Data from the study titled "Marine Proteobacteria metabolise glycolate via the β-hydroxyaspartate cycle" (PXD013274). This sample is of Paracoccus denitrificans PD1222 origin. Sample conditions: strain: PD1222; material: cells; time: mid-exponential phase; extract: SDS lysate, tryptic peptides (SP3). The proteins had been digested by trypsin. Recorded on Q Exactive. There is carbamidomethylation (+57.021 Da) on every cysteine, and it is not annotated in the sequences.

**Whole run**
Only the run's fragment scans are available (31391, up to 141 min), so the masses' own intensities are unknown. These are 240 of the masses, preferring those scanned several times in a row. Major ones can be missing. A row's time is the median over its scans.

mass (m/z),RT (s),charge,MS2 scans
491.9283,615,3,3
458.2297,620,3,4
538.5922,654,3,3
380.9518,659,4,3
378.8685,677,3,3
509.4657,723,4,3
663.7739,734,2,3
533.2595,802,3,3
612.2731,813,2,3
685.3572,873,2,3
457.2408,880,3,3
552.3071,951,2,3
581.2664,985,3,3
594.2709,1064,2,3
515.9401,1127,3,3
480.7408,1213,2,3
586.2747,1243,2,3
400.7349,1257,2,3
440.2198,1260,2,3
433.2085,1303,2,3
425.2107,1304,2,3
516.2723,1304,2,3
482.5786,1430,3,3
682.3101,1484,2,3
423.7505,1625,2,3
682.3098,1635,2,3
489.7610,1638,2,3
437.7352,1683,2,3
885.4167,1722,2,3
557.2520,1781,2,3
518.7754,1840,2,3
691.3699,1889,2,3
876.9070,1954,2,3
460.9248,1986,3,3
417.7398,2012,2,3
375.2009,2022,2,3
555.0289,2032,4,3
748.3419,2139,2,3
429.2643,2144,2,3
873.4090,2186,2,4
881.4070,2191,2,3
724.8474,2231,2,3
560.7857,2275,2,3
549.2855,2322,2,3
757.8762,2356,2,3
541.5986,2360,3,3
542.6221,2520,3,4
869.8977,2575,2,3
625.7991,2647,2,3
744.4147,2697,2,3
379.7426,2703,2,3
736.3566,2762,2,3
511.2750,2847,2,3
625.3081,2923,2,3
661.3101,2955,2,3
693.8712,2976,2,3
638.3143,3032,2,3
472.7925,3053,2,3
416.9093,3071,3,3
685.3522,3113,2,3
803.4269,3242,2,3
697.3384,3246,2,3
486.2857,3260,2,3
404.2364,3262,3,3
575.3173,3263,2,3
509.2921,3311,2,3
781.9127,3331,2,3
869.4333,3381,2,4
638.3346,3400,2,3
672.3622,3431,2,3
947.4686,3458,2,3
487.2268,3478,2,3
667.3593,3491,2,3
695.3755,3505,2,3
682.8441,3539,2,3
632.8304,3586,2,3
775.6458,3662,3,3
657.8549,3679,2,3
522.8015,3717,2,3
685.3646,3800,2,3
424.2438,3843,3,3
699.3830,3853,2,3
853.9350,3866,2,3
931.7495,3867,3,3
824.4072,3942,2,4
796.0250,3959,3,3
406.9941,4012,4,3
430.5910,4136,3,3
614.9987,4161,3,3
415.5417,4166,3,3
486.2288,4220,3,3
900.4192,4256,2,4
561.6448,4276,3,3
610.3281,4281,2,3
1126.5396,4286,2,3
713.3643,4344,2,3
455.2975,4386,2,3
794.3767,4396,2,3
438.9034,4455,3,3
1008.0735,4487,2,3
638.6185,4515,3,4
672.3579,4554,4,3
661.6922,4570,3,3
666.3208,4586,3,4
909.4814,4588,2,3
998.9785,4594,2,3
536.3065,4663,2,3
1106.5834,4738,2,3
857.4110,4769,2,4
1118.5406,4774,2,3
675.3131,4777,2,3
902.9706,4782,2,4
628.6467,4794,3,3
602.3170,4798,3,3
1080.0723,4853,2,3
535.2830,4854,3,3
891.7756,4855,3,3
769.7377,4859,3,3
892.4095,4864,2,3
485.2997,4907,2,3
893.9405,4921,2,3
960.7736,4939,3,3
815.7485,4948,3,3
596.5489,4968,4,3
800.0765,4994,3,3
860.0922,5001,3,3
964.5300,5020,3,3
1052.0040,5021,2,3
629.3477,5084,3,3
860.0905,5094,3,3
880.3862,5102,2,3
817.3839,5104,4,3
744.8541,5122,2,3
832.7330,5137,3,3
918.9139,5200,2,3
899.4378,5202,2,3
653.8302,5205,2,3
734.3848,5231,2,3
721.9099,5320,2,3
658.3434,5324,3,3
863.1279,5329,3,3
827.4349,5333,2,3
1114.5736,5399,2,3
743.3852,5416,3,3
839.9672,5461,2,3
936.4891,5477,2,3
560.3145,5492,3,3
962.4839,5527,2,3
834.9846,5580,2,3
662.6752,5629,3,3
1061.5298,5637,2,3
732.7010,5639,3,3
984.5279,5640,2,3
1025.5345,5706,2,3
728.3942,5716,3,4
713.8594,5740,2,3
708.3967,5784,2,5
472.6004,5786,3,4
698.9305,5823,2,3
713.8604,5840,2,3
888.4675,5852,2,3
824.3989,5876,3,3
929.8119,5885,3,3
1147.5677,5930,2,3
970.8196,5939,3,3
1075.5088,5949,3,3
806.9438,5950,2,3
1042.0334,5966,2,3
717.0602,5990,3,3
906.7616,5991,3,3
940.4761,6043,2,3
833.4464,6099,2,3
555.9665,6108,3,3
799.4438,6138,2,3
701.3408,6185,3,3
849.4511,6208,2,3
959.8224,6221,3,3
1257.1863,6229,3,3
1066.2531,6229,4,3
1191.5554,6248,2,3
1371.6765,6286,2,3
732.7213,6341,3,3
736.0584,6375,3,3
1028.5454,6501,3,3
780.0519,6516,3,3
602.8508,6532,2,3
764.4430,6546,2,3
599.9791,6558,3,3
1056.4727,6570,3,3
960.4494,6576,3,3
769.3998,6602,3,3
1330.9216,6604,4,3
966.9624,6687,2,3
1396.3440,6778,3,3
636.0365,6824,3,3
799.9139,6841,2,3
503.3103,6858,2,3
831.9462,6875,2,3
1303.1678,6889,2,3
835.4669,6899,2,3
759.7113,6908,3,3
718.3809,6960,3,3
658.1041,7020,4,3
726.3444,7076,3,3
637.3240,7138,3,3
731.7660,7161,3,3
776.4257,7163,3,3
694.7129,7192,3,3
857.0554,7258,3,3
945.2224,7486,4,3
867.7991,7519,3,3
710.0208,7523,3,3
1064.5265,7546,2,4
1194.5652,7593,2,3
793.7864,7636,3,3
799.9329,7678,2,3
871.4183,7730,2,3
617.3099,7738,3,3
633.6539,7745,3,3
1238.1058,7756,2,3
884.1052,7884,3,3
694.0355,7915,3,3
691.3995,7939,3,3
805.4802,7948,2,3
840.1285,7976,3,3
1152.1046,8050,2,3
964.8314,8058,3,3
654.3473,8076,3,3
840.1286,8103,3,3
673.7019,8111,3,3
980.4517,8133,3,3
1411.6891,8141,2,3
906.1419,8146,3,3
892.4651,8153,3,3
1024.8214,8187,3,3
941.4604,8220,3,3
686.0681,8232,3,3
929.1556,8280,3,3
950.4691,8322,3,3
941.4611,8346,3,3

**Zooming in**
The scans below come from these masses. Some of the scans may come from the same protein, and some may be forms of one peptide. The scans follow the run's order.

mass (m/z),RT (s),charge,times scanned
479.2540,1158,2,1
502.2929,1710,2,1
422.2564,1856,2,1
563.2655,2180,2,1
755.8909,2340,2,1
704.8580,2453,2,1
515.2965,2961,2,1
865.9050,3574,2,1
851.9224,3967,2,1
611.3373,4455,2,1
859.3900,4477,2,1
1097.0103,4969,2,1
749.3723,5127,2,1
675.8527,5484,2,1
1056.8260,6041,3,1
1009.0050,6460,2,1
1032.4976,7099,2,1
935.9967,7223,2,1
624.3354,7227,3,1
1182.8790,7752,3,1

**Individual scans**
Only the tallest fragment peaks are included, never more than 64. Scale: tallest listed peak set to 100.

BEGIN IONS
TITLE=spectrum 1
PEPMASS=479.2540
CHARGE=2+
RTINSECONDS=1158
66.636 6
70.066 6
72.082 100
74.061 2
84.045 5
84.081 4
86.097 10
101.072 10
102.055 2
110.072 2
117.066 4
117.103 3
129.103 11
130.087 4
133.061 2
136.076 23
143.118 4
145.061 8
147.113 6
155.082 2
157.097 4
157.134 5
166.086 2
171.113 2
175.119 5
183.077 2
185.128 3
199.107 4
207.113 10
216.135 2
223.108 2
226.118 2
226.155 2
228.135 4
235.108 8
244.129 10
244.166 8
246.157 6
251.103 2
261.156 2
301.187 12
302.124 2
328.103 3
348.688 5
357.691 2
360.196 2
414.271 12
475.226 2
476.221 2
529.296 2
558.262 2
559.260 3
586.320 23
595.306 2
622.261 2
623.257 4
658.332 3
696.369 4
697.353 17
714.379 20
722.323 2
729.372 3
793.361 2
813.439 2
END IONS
Potential peptides: {"SGVQGDLGPK": 0.99}
From: Carbohydrate ABC transporter substrate-binding protein, CUT1 family (Pden_4387, A1BAA7)
Peak annotations: 147.113 [y1], 244.166 [y2], 301.187 [y3], 414.271 [y4], 529.296 [y5], 586.320 [y6], 714.379 [y7], 357.691 [y7^2], 145.061 [b2], 244.129 [b3], 129.103 [y1-H2O], 130.087 [y1-NH3], 226.155 [y2-H2O], 696.369 [y7-H2O], 697.353 [y7-NH3], 348.688 [y7-H2O^2], 226.118 [b3-H2O], 117.066 [a2], 216.135 [a3], 143.118 [internal-LG-CO], 155.082 [internal-GP], 157.097 [internal-GV], 171.113 [internal-LG], 228.135 [internal-VQ], 70.066 [imm(P)], 72.082 [imm(V)], 84.045 [imm(Q-NH3)], 84.081 [imm(K-NH3)], 86.097 [imm(L/I)], 101.072 [imm(Q)]

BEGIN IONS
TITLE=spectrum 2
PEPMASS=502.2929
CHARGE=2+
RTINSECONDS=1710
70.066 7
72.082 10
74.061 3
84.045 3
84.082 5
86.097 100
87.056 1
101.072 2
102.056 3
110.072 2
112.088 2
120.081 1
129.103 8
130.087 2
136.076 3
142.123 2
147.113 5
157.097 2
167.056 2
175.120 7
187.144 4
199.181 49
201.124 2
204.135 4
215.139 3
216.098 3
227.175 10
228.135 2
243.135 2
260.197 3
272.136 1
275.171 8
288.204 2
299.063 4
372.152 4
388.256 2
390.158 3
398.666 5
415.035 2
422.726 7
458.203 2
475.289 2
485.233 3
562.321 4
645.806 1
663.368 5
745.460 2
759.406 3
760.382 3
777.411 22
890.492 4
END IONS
Potential peptides: {"IINTSSIAGK": 0.99}
From: Short-chain dehydrogenase/reductase SDR (Pden_0206, A1AYH6)
Peak annotations: 147.113 [y1], 204.135 [y2], 275.171 [y3], 388.256 [y4], 475.289 [y5], 562.321 [y6], 663.368 [y7], 777.411 [y8], 890.492 [y9], 227.175 [b2], 129.103 [y1-H2O], 130.087 [y1-NH3], 759.406 [y8-H2O], 760.382 [y8-NH3], 199.181 [a2], 201.124 [internal-SI], 216.098 [internal-NT], 228.135 [internal-IN], 74.061 [imm(T)], 84.082 [imm(K-NH3)], 86.097 [imm(L/I)], 87.056 [imm(N)]

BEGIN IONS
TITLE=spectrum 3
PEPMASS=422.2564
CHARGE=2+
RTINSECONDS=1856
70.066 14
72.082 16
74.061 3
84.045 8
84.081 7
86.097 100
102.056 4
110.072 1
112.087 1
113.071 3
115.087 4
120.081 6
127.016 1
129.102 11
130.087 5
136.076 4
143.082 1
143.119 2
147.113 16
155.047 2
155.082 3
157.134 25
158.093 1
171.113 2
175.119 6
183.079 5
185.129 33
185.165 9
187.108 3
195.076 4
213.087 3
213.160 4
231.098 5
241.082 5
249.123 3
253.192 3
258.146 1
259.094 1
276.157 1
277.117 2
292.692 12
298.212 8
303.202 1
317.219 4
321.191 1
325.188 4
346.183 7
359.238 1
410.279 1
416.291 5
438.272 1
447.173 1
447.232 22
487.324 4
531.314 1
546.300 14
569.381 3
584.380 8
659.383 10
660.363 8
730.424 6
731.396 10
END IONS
Potential peptides: {"IALVTGGGR": 0.99}
From: Short-chain dehydrogenase/reductase SDR (Pden_0206, A1AYH6)
Peak annotations: 175.119 [y1], 346.183 [y4], 447.232 [y5], 546.300 [y6], 659.383 [y7], 730.424 [y8], 185.129 [b2], 298.212 [b3], 158.093 [y1-NH3], 321.191 [y7-H2O^2], 157.134 [a2], 185.165 [internal-LV-CO], 213.160 [internal-LV], 258.146 [internal-VTG], 72.082 [imm(V)], 74.061 [imm(T)], 86.097 [imm(L/I)], 112.087 [imm(R-NH3)]
Likely also present: LAEDLGVK/2 at m/z 422.74, with 147.113 [y1], 303.202 [y3], 416.291 [y4], 531.314 [y5], 731.396 [y7]

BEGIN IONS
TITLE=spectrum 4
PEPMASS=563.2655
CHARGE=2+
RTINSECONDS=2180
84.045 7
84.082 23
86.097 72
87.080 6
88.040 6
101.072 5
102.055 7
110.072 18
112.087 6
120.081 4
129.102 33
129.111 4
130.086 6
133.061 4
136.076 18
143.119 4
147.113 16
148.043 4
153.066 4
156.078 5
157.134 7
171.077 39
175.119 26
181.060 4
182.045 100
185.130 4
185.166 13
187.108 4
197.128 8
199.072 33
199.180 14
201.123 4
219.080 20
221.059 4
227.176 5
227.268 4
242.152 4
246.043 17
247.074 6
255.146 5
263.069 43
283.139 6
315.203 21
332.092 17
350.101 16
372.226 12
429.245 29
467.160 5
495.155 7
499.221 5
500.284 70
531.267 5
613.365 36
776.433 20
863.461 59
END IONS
Potential peptides: {"DM[Oxidation]SYIAGGPAK": 0.99}
From: Carbohydrate ABC transporter substrate-binding protein, CUT1 family (Pden_4387, A1BAA7)
Peak annotations: 147.113 [y1], 315.203 [y3], 372.226 [y4], 429.245 [y5], 500.284 [y6], 613.365 [y7], 776.433 [y8], 863.461 [y9], 263.069 [b2], 350.101 [b3], 129.102 [y1-H2O], 130.086 [y1-NH3], 201.123 [y2-NH3], 199.072 [b2-CH4SO], 332.092 [b3-H2O], 495.155 [b4-H2O], 88.040 [a1], 531.267 [precursor-CH4SO^2], 157.134 [internal-IA-CO], 185.130 [internal-IA], 242.152 [internal-IAG], 283.139 [internal-AGGP], 84.082 [imm(K-NH3)], 86.097 [imm(L/I)], 136.076 [imm(Y)]

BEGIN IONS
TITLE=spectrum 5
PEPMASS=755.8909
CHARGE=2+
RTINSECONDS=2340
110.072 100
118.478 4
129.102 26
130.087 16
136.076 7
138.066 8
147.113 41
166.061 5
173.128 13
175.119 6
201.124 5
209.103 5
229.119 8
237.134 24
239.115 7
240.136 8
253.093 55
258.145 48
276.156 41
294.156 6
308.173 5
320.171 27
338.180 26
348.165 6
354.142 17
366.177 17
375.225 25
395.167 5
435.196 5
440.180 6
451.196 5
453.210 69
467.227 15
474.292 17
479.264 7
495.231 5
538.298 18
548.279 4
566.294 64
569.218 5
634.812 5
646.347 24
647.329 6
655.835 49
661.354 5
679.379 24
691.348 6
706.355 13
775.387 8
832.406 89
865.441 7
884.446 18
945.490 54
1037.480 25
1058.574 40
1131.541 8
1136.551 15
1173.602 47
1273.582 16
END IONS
Potential peptides: {"VTHDLIGEGDVVEK": 0.99}
From: Carbohydrate ABC transporter substrate-binding protein, CUT1 family (Pden_4387, A1BAA7)
Peak annotations: 147.113 [y1], 276.156 [y2], 375.225 [y3], 474.292 [y4], 646.347 [y6], 775.387 [y7], 832.406 [y8], 945.490 [y9], 1058.574 [y10], 1173.602 [y11], 655.835 [y12^2], 706.355 [y13^2], 201.124 [b2], 338.180 [b3], 453.210 [b4], 566.294 [b5], 679.379 [b6], 865.441 [b8], 1136.551 [b11], 129.102 [y1-H2O], 130.087 [y1-NH3], 258.145 [y2-H2O], 320.171 [b3-H2O], 435.196 [b4-H2O], 548.279 [b5-H2O], 173.128 [a2], 538.298 [a5], 229.119 [internal-DL], 239.115 [internal-TH], 253.093 [internal-HD], 354.142 [internal-THD], 366.177 [internal-HDL], 467.227 [internal-THDL], 479.264 [internal-HDLI], 110.072 [imm(H)]

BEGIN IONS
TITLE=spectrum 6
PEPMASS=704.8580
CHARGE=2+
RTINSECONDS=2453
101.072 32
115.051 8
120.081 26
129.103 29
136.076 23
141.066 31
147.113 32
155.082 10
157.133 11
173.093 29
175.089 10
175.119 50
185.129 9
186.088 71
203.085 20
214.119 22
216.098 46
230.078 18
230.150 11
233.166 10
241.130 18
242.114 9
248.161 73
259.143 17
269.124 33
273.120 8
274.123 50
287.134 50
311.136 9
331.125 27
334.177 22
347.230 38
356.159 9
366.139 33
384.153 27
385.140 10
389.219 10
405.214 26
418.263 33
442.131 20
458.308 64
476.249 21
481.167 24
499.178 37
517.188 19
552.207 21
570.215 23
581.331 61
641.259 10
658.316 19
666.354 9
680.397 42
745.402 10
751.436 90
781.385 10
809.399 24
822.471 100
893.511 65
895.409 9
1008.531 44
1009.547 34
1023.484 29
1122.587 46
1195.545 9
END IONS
Potential peptides: {"GGATNDAAAVYAVTK": 0.99}
From: Carbohydrate ABC transporter substrate-binding protein, CUT1 family (Pden_4387, A1BAA7)
Peak annotations: 147.113 [y1], 248.161 [y2], 347.230 [y3], 418.263 [y4], 581.331 [y5], 680.397 [y6], 751.436 [y7], 822.471 [y8], 893.511 [y9], 1008.531 [y10], 1122.587 [y11], 115.051 [b2], 186.088 [b3], 287.134 [b4], 129.103 [y1-H2O], 230.150 [y2-H2O], 269.124 [b4-H2O], 384.153 [b5-NH3], 499.178 [b6-NH3], 570.215 [b7-NH3], 641.259 [b8-NH3], 259.143 [a4], 155.082 [internal-AT-H2O], 173.093 [internal-AT], 214.119 [internal-AAA], 216.098 [internal-TN], 230.078 [internal-ND], 331.125 [internal-TND], 334.177 [internal-AVY], 405.214 [internal-AAVY], 136.076 [imm(Y)]
Likely also present: MAAIQNDYSVAAR/2 at m/z 705.35, with 175.119 [y1], 203.085 [b2], 274.123 [b3], 666.354 [y6], 781.385 [y7], 1023.484 [y9]

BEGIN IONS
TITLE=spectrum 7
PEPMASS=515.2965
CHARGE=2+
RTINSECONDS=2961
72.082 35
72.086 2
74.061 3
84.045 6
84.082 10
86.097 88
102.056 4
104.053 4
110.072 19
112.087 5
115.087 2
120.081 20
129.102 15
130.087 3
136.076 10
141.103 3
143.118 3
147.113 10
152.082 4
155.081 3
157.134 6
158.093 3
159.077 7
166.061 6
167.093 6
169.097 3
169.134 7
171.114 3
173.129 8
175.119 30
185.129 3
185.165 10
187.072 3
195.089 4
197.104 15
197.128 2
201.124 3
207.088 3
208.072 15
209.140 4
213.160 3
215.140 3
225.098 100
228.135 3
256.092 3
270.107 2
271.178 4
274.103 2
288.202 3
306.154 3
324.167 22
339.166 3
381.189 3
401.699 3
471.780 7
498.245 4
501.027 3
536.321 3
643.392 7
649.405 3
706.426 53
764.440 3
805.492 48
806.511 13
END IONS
Potential peptides: {"SHVGLTFIR": 0.99}
From: Carbohydrate ABC transporter substrate-binding protein, CUT1 family (Pden_4387, A1BAA7)
Peak annotations: 175.119 [y1], 288.202 [y2], 536.321 [y4], 649.405 [y5], 706.426 [y6], 805.492 [y7], 471.780 [y8^2], 225.098 [b2], 324.167 [b3], 381.189 [b4], 158.093 [y1-NH3], 271.178 [y2-NH3], 207.088 [b2-H2O], 306.154 [b3-H2O], 197.104 [a2], 143.118 [internal-GL-CO], 171.114 [internal-GL], 197.128 [internal-LT-H2O], 215.140 [internal-LT], 72.082 [imm(V)], 74.061 [imm(T)], 86.097 [imm(L/I)], 110.072 [imm(H)], 112.087 [imm(R-NH3)], 120.081 [imm(F)]

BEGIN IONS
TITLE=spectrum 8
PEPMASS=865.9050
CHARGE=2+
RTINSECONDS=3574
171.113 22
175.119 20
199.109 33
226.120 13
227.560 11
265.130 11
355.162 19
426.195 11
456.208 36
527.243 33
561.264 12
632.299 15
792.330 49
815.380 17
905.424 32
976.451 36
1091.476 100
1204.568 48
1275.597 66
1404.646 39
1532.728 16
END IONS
Potential peptides: {"TPQEALDALCAEQER": 0.99}
From: Carbohydrate ABC transporter substrate-binding protein, CUT1 family (Pden_4387, A1BAA7)
Peak annotations: 175.119 [y1], 561.264 [y4], 632.299 [y5], 792.330 [y6], 905.424 [y7], 976.451 [y8], 1091.476 [y9], 1204.568 [y10], 1275.597 [y11], 1404.646 [y12], 815.380 [y14^2], 199.109 [b2], 456.208 [b4], 527.243 [b5], 171.113 [a2], 226.120 [internal-PQ], 355.162 [internal-PQE], 426.195 [internal-PQEA]

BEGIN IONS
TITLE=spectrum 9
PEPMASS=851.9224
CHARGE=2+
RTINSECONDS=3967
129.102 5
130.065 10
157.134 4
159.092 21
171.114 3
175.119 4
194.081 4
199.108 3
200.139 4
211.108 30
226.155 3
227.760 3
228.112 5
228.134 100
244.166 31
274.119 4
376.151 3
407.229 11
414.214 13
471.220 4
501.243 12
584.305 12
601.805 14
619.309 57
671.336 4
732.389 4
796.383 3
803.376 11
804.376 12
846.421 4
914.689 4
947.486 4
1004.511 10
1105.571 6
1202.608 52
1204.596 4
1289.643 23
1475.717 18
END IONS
Potential peptides: {"VQWSPTGTNIPDYPK": 0.99}
From: Carbohydrate ABC transporter substrate-binding protein, CUT1 family (Pden_4387, A1BAA7)
Peak annotations: 244.166 [y2], 407.229 [y3], 619.309 [y5], 732.389 [y6], 947.486 [y8], 1004.511 [y9], 1202.608 [y11], 601.805 [y11^2], 1289.643 [y12], 1475.717 [y13], 228.134 [b2], 414.214 [b3], 501.243 [b4], 129.102 [y1-H2O], 226.155 [y2-H2O], 211.108 [b2-NH3], 200.139 [a2], 171.114 [internal-PT-CO], 199.108 [internal-PT], 274.119 [internal-WS], 376.151 [internal-PDY], 471.220 [internal-PTGTN], 584.305 [internal-PTGTNI], 159.092 [imm(W)]

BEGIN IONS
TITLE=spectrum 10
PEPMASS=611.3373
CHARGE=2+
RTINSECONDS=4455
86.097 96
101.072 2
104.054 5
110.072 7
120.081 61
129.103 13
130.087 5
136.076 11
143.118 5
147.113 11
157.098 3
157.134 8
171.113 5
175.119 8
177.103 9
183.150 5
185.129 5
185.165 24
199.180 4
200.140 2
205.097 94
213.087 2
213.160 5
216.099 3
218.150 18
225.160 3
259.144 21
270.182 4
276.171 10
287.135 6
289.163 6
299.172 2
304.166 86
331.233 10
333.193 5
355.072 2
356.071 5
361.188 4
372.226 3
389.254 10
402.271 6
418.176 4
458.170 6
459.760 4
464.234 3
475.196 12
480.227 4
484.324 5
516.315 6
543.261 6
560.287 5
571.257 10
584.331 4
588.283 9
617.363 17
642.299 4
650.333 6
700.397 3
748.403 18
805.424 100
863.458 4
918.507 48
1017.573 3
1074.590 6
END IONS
Potential peptides: {"FGVIGMTNAIAK": 0.99}
From: Short-chain dehydrogenase/reductase SDR (Pden_0206, A1AYH6)
Peak annotations: 147.113 [y1], 218.150 [y2], 331.233 [y3], 402.271 [y4], 516.315 [y5], 617.363 [y6], 748.403 [y7], 805.424 [y8], 918.507 [y9], 459.760 [y9^2], 1017.573 [y10], 1074.590 [y11], 205.097 [b2], 304.166 [b3], 129.103 [y1-H2O], 130.087 [y1-NH3], 200.140 [y2-H2O], 177.103 [a2], 276.171 [a3], 143.118 [internal-IG-CO], 157.098 [internal-GV], 157.134 [internal-AI-CO], 171.113 [internal-IG], 185.129 [internal-AI], 185.165 [internal-VI-CO], 213.160 [internal-VI], 216.099 [internal-TN], 270.182 [internal-GVI], 287.135 [internal-TNA], 299.172 [internal-NAI], 418.176 [internal-MTNA], 86.097 [imm(L/I)], 104.054 [imm(M)], 120.081 [imm(F)]

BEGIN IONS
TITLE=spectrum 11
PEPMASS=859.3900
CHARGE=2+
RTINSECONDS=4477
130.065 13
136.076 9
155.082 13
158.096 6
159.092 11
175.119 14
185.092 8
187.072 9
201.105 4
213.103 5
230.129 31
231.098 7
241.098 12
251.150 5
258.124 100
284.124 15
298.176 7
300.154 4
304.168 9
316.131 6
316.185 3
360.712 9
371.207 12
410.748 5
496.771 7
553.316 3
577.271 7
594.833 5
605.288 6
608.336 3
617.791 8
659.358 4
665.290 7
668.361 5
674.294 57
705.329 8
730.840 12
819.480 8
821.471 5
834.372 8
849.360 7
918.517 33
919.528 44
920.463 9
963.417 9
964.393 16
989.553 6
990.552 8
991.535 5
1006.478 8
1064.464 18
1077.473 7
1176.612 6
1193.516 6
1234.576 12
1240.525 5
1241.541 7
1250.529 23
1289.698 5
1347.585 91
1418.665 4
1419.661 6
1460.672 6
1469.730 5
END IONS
Potential peptides: {"WALPGETEEQSWER": 0.90}
From: Short-chain dehydrogenase/reductase SDR (Pden_0206, A1AYH6)
Peak annotations: 175.119 [y1], 577.271 [y4], 705.329 [y5], 834.372 [y6], 963.417 [y7], 1064.464 [y8], 1193.516 [y9], 1250.529 [y10], 1347.585 [y11], 674.294 [y11^2], 1460.672 [y12], 730.840 [y12^2], 258.124 [b2], 371.207 [b3], 665.290 [y11-H2O^2], 230.129 [a2], 155.082 [internal-PG], 231.098 [internal-ET], 284.124 [internal-PGE], 316.131 [internal-WE], 159.092 [imm(W)]
Likely also present: GELPSPMSPPSGCVFR/2 at m/z 859.41, with 187.072 [b2], 300.154 [b3], 1006.478 [y9], 1234.576 [y11], 1418.665 [y13]

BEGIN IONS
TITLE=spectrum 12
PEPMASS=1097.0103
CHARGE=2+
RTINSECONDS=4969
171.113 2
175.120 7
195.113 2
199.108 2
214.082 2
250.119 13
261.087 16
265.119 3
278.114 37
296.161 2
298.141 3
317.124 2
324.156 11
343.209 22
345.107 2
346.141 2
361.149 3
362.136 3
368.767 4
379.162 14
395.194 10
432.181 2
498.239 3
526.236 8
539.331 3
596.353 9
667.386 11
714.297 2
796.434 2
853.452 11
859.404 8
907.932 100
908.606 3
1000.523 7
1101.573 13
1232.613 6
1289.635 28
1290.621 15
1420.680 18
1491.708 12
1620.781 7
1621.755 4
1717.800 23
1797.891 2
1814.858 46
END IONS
Potential peptides: {"NYTPPEAMGMTFGEAGPVPAR": 0.99}
From: Carbohydrate ABC transporter substrate-binding protein, CUT1 family (Pden_4387, A1BAA7)
Peak annotations: 175.120 [y1], 343.209 [y3], 539.331 [y5], 596.353 [y6], 667.386 [y7], 796.434 [y8], 853.452 [y9], 1000.523 [y10], 1101.573 [y11], 1232.613 [y12], 1289.635 [y13], 1420.680 [y14], 1491.708 [y15], 1717.800 [y17], 859.404 [y17^2], 1814.858 [y18], 907.932 [y18^2], 278.114 [b2], 379.162 [b3], 261.087 [b2-NH3], 361.149 [b3-H2O], 362.136 [b3-NH3], 250.119 [a2], 171.113 [internal-TP-CO], 195.113 [internal-PP], 199.108 [internal-TP], 265.119 [internal-YT], 296.161 [internal-TPP], 298.141 [internal-PEA], 324.156 [internal-PPE], 395.194 [internal-PPEA], 526.236 [internal-PPEAM]

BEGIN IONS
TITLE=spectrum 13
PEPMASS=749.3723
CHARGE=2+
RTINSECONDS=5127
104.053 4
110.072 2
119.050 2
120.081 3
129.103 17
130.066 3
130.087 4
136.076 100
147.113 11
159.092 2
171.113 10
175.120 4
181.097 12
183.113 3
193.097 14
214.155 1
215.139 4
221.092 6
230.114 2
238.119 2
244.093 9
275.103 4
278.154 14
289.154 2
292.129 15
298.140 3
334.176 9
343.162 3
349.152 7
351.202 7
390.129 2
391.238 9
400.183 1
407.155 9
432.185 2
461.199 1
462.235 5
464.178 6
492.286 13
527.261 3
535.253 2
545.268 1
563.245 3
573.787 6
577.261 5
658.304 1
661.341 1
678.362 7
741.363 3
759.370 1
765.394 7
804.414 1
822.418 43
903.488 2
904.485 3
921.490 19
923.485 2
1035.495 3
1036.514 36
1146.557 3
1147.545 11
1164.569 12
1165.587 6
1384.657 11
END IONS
Potential peptides: {"IGYQDVGSWTLMK": 0.99}
From: Carbohydrate ABC transporter substrate-binding protein, CUT1 family (Pden_4387, A1BAA7)
Peak annotations: 147.113 [y1], 278.154 [y2], 391.238 [y3], 492.286 [y4], 678.362 [y5], 765.394 [y6], 822.418 [y7], 921.490 [y8], 1036.514 [y9], 1164.569 [y10], 1384.657 [y12], 171.113 [b2], 334.176 [b3], 462.235 [b4], 577.261 [b5], 129.103 [y1-H2O], 130.087 [y1-NH3], 661.341 [y5-NH3], 804.414 [y7-H2O], 1146.557 [y10-H2O], 1147.545 [y10-NH3], 573.787 [y10-H2O^2], 193.097 [internal-GY-CO], 215.139 [internal-TL], 221.092 [internal-GY], 244.093 [internal-QD], 292.129 [internal-YQ], 343.162 [internal-QDV], 349.152 [internal-GYQ], 400.183 [internal-QDVG], 407.155 [internal-YQD], 432.185 [internal-GSWT], 464.178 [internal-GYQD], 104.053 [imm(M)], 136.076 [imm(Y)], 159.092 [imm(W)]

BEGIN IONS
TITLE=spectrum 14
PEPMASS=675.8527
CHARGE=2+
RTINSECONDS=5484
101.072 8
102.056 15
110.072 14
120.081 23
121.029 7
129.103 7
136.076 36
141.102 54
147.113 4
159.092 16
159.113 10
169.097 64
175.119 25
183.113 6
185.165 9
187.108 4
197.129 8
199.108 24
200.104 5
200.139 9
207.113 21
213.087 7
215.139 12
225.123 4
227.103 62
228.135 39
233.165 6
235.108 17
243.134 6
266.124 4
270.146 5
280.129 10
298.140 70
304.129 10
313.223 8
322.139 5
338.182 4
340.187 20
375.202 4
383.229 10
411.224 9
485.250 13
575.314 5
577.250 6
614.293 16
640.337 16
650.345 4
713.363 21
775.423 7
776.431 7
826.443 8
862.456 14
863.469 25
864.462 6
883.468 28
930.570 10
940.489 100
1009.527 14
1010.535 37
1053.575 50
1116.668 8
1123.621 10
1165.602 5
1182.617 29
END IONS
Potential peptides: {"APELGGLVEFYR": 0.90}
From: Carbohydrate ABC transporter substrate-binding protein, CUT1 family (Pden_4387, A1BAA7)
Peak annotations: 175.119 [y1], 338.182 [y2], 485.250 [y3], 614.293 [y4], 713.363 [y5], 826.443 [y6], 883.468 [y7], 940.489 [y8], 1053.575 [y9], 1182.617 [y10], 640.337 [y11^2], 169.097 [b2], 298.140 [b3], 411.224 [b4], 280.129 [b3-H2O], 141.102 [a2], 270.146 [a3], 383.229 [a4], 199.108 [internal-PE-CO], 215.139 [internal-EL-CO], 225.123 [internal-EL-H2O], 227.103 [internal-PE], 228.135 [internal-LGG], 243.134 [internal-EL], 340.187 [internal-PEL], 102.056 [imm(E)], 120.081 [imm(F)], 136.076 [imm(Y)]

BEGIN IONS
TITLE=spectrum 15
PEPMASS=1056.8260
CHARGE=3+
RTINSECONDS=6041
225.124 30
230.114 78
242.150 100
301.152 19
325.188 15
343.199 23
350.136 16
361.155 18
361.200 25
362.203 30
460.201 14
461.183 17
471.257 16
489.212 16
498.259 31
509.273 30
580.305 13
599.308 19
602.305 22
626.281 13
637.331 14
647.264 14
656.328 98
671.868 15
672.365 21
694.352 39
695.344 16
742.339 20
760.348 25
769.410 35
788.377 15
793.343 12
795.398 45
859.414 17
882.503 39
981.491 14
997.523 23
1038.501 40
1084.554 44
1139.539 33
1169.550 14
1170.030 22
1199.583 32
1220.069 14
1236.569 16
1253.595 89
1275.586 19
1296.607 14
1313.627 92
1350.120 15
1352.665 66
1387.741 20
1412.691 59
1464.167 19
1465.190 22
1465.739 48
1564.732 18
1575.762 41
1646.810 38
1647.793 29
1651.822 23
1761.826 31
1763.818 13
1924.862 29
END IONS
Potential peptides: {"LQTQMQTGENIYDAYVNDSDLIGTHWR": 0.99}
From: Carbohydrate ABC transporter substrate-binding protein, CUT1 family (Pden_4387, A1BAA7)
Peak annotations: 361.200 [y2], 498.259 [y3], 599.308 [y4], 656.328 [y5], 769.410 [y6], 882.503 [y7], 997.523 [y8], 1084.554 [y9], 1199.583 [y10], 1313.627 [y11], 1412.691 [y12], 1575.762 [y13], 788.377 [y13^2], 1646.810 [y14], 1761.826 [y15], 1169.550 [y20^2], 1220.069 [y21^2], 1464.167 [y25^2], 242.150 [b2], 343.199 [b3], 471.257 [b4], 602.305 [b5], 1296.607 [y11-NH3], 1275.586 [y22-NH3^2], 225.124 [b2-NH3], 325.188 [b3-H2O], 350.136 [internal-YDA], 361.155 [internal-TQM], 489.212 [internal-QTQM]
Likely also present: TGAACWLVNTGWTGGAFGTGK/2 at m/z 1056.50, with 230.114 [b3], 301.152 [b4], 362.203 [y4], 461.183 [b5], 509.273 [y5], 637.331 [y7], 647.264 [b6], 694.352 [y8], 760.348 [b7], 795.398 [y9], 859.414 [b8], 1038.501 [y11], 1253.595 [y13], 1352.665 [y14], 1465.739 [y15], 1651.822 [y16]

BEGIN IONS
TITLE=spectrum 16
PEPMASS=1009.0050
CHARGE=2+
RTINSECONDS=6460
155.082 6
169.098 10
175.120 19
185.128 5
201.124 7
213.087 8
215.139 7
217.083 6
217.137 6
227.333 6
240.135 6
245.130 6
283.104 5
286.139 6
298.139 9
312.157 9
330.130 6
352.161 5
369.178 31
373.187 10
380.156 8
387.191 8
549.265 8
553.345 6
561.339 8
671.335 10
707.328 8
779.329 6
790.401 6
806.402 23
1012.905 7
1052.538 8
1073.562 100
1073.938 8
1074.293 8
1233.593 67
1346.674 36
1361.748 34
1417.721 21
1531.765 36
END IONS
Potential peptides: {"DGITVNALCPGIVGTGMWR": 0.99}
From: Short-chain dehydrogenase/reductase SDR (Pden_0206, A1AYH6)
Peak annotations: 175.120 [y1], 549.265 [y4], 707.328 [y6], 806.402 [y7], 1073.562 [y10], 1233.593 [y11], 1346.674 [y12], 1417.721 [y13], 1531.765 [y14], 286.139 [b3], 387.191 [b4], 671.335 [b7], 369.178 [b4-H2O], 155.082 [internal-PG], 185.128 [internal-AL], 201.124 [internal-TV], 215.139 [internal-IT]

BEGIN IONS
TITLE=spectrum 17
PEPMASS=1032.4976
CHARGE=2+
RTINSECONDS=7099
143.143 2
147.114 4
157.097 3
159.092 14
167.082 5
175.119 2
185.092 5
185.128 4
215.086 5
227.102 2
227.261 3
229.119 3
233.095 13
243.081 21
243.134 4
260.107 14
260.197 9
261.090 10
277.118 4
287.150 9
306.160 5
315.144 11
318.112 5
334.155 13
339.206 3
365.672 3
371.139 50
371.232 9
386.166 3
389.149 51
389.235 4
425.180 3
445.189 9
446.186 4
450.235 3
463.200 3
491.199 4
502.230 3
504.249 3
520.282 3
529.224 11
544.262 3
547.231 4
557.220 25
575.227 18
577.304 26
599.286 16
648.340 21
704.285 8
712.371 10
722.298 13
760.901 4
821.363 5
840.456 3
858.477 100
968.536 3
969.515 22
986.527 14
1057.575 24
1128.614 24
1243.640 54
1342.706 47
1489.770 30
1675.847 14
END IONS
Potential peptides: {"EMQWFVDAAQPLAGMEIK": 0.99}
From: Carbohydrate ABC transporter substrate-binding protein, CUT1 family (Pden_4387, A1BAA7)
Peak annotations: 147.114 [y1], 260.197 [y2], 389.235 [y3], 520.282 [y4], 577.304 [y5], 648.340 [y6], 858.477 [y8], 986.527 [y9], 1057.575 [y10], 1128.614 [y11], 1243.640 [y12], 1342.706 [y13], 1489.770 [y14], 1675.847 [y15], 261.090 [b2], 389.149 [b3], 575.227 [b4], 722.298 [b5], 821.363 [b6], 371.232 [y3-H2O], 840.456 [y8-H2O], 968.536 [y9-H2O], 969.515 [y9-NH3], 243.081 [b2-H2O], 371.139 [b3-H2O], 557.220 [b4-H2O], 704.285 [b5-H2O], 233.095 [a2], 547.231 [a4], 185.128 [internal-LA], 243.134 [internal-EI], 260.107 [internal-MQ], 287.150 [internal-QW-CO], 306.160 [internal-WF-CO], 315.144 [internal-QW], 318.112 [internal-GME], 334.155 [internal-WF], 339.206 [internal-QPL], 386.166 [internal-DAAQ], 446.186 [internal-MQW], 599.286 [internal-PLAGME], 159.092 [imm(W)]

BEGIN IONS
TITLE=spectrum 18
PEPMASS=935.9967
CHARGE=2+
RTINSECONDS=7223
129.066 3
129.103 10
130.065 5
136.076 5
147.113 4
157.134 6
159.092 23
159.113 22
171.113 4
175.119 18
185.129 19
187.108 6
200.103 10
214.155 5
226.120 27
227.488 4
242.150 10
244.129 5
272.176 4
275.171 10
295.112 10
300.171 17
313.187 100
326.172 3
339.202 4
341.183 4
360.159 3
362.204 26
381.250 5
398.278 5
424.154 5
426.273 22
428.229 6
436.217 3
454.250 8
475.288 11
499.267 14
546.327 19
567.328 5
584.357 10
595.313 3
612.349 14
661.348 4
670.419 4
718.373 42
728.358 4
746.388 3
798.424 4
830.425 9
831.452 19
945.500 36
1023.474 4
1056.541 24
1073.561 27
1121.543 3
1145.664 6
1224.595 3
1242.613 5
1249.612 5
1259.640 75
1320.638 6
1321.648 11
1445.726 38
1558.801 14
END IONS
Potential peptides: {"LAQLWWQNIGDALSGAK": 0.99}
From: Carbohydrate ABC transporter substrate-binding protein, CUT1 family (Pden_4387, A1BAA7)
Peak annotations: 147.113 [y1], 275.171 [y3], 362.204 [y4], 475.288 [y5], 546.327 [y6], 661.348 [y7], 718.373 [y8], 831.452 [y9], 945.500 [y10], 1073.561 [y11], 1259.640 [y12], 1445.726 [y13], 1558.801 [y14], 185.129 [b2], 313.187 [b3], 426.273 [b4], 612.349 [b5], 798.424 [b6], 129.103 [y1-H2O], 1056.541 [y11-NH3], 1242.613 [y12-NH3], 157.134 [a2], 398.278 [a4], 584.357 [a5], 129.066 [internal-GA], 171.113 [internal-IG], 200.103 [internal-AQ], 214.155 [internal-QL-CO], 242.150 [internal-QL], 272.176 [internal-LW-CO], 300.171 [internal-LW], 428.229 [internal-QLW], 499.267 [internal-AQLW], 159.092 [imm(W)]

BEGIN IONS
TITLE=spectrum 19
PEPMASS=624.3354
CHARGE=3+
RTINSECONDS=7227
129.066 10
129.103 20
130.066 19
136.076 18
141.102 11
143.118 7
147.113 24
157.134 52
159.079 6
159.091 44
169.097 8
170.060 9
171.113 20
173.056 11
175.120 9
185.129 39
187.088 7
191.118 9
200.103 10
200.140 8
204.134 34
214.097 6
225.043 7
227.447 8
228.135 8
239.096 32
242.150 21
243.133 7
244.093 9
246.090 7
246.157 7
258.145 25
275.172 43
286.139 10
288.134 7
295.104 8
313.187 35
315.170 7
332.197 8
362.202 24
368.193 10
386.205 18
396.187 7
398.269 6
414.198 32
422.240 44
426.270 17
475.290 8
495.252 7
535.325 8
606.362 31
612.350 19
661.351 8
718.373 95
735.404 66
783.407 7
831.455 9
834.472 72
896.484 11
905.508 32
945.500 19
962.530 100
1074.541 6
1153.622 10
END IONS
The same neutral mass as scan 18, at another charge and at about the same time. Recurring here: that scan's y1, y3, y4, y5, y7, y8, y9 and y10.
Potential peptides: {"LAQLWWQNIGDALSGAK": 0.90}
From: Carbohydrate ABC transporter substrate-binding protein, CUT1 family (Pden_4387, A1BAA7)
Peak annotations: 147.113 [y1], 275.172 [y3], 362.202 [y4], 475.290 [y5], 661.351 [y7], 718.373 [y8], 831.455 [y9], 945.500 [y10], 185.129 [b2], 313.187 [b3], 426.270 [b4], 612.350 [b5], 1153.622 [b9], 129.103 [y1-H2O], 200.140 [y2-H2O], 258.145 [y3-NH3], 157.134 [a2], 244.093 [internal-GDA], 286.139 [internal-IGD], 159.091 [imm(W)]

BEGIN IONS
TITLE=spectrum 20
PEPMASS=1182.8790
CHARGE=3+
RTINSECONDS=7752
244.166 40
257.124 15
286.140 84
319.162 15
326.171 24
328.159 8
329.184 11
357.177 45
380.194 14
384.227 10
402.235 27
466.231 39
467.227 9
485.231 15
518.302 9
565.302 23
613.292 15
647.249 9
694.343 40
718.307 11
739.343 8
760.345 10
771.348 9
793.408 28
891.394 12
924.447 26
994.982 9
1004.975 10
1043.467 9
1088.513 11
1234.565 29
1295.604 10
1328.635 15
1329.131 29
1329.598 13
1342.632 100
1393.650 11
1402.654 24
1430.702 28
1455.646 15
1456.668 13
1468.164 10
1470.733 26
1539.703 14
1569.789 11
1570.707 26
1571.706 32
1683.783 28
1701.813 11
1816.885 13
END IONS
Potential peptides: {"GDIAQQMFWYTAFTADMVKPGTPVMNEDGTPK": 0.90}
From: Carbohydrate ABC transporter substrate-binding protein, CUT1 family (Pden_4387, A1BAA7)
Peak annotations: 244.166 [y2], 402.235 [y4], 760.345 [y7], 1342.632 [y13], 1470.733 [y14], 1569.789 [y15], 286.140 [b3], 357.177 [b4], 485.231 [b5], 613.292 [b6], 891.394 [b8], 1328.635 [b24^2], 384.227 [y4-H2O], 1683.783 [y16-NH3], 1393.650 [y25-NH3^2], 467.227 [b5-H2O], 329.184 [a4], 257.124 [internal-QQ], 1329.131 [b24^2 13C]

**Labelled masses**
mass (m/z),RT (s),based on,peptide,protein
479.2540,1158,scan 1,SGVQGDLGPK,"Carbohydrate ABC transporter substrate-binding protein, CUT1 family (A1BAA7)"
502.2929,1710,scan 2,IINTSSIAGK,Short-chain dehydrogenase/reductase SDR (A1AYH6)
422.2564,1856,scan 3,IALVTGGGR,Short-chain dehydrogenase/reductase SDR (A1AYH6)
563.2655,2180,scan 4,DM[Oxidation]SYIAGGPAK,"Carbohydrate ABC transporter substrate-binding protein, CUT1 family (A1BAA7)"
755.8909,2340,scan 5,VTHDLIGEGDVVEK,"Carbohydrate ABC transporter substrate-binding protein, CUT1 family (A1BAA7)"
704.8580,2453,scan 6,GGATNDAAAVYAVTK,"Carbohydrate ABC transporter substrate-binding protein, CUT1 family (A1BAA7)"
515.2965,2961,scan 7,SHVGLTFIR,"Carbohydrate ABC transporter substrate-binding protein, CUT1 family (A1BAA7)"
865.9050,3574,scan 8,TPQEALDALCAEQER,"Carbohydrate ABC transporter substrate-binding protein, CUT1 family (A1BAA7)"
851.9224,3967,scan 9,VQWSPTGTNIPDYPK,"Carbohydrate ABC transporter substrate-binding protein, CUT1 family (A1BAA7)"
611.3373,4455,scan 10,FGVIGMTNAIAK,Short-chain dehydrogenase/reductase SDR (A1AYH6)
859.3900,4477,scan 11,WALPGETEEQSWER,Short-chain dehydrogenase/reductase SDR (A1AYH6)
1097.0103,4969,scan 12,NYTPPEAMGMTFGEAGPVPAR,"Carbohydrate ABC transporter substrate-binding protein, CUT1 family (A1BAA7)"
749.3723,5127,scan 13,IGYQDVGSWTLMK,"Carbohydrate ABC transporter substrate-binding protein, CUT1 family (A1BAA7)"
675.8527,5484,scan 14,APELGGLVEFYR,"Carbohydrate ABC transporter substrate-binding protein, CUT1 family (A1BAA7)"
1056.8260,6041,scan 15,LQTQMQTGENIYDAYVNDSDLIGTHWR,"Carbohydrate ABC transporter substrate-binding protein, CUT1 family (A1BAA7)"
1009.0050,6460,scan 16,DGITVNALCPGIVGTGMWR,Short-chain dehydrogenase/reductase SDR (A1AYH6)
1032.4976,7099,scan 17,EMQWFVDAAQPLAGMEIK,"Carbohydrate ABC transporter substrate-binding protein, CUT1 family (A1BAA7)"
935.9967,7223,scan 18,LAQLWWQNIGDALSGAK,"Carbohydrate ABC transporter substrate-binding protein, CUT1 family (A1BAA7)"
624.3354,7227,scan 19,LAQLWWQNIGDALSGAK,"Carbohydrate ABC transporter substrate-binding protein, CUT1 family (A1BAA7)"
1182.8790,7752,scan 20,GDIAQQMFWYTAFTADMVKPGTPVMNEDGTPK,"Carbohydrate ABC transporter substrate-binding protein, CUT1 family (A1BAA7)"

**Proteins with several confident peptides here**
- Scans 1, 4, 5, 6, 7, 8, 9, 12, 13, 14, 15, 17, 18, 19 and 20: 14 peptides of Carbohydrate ABC transporter substrate-binding protein, CUT1 family (Pden_4387, A1BAA7). These scans cover residues 50-67, 95-135, 232-242, 302-316, 323-375, 393-405, 432-440, 453-464, 469-515 and 523-532 of its 573 residues.
- Scans 2, 3, 10, 11 and 16: 5 peptides of Short-chain dehydrogenase/reductase SDR (Pden_0206, A1AYH6). These scans cover residues 12-20, 141-150, 164-175, 180-198 and 207-220 of its 263 residues.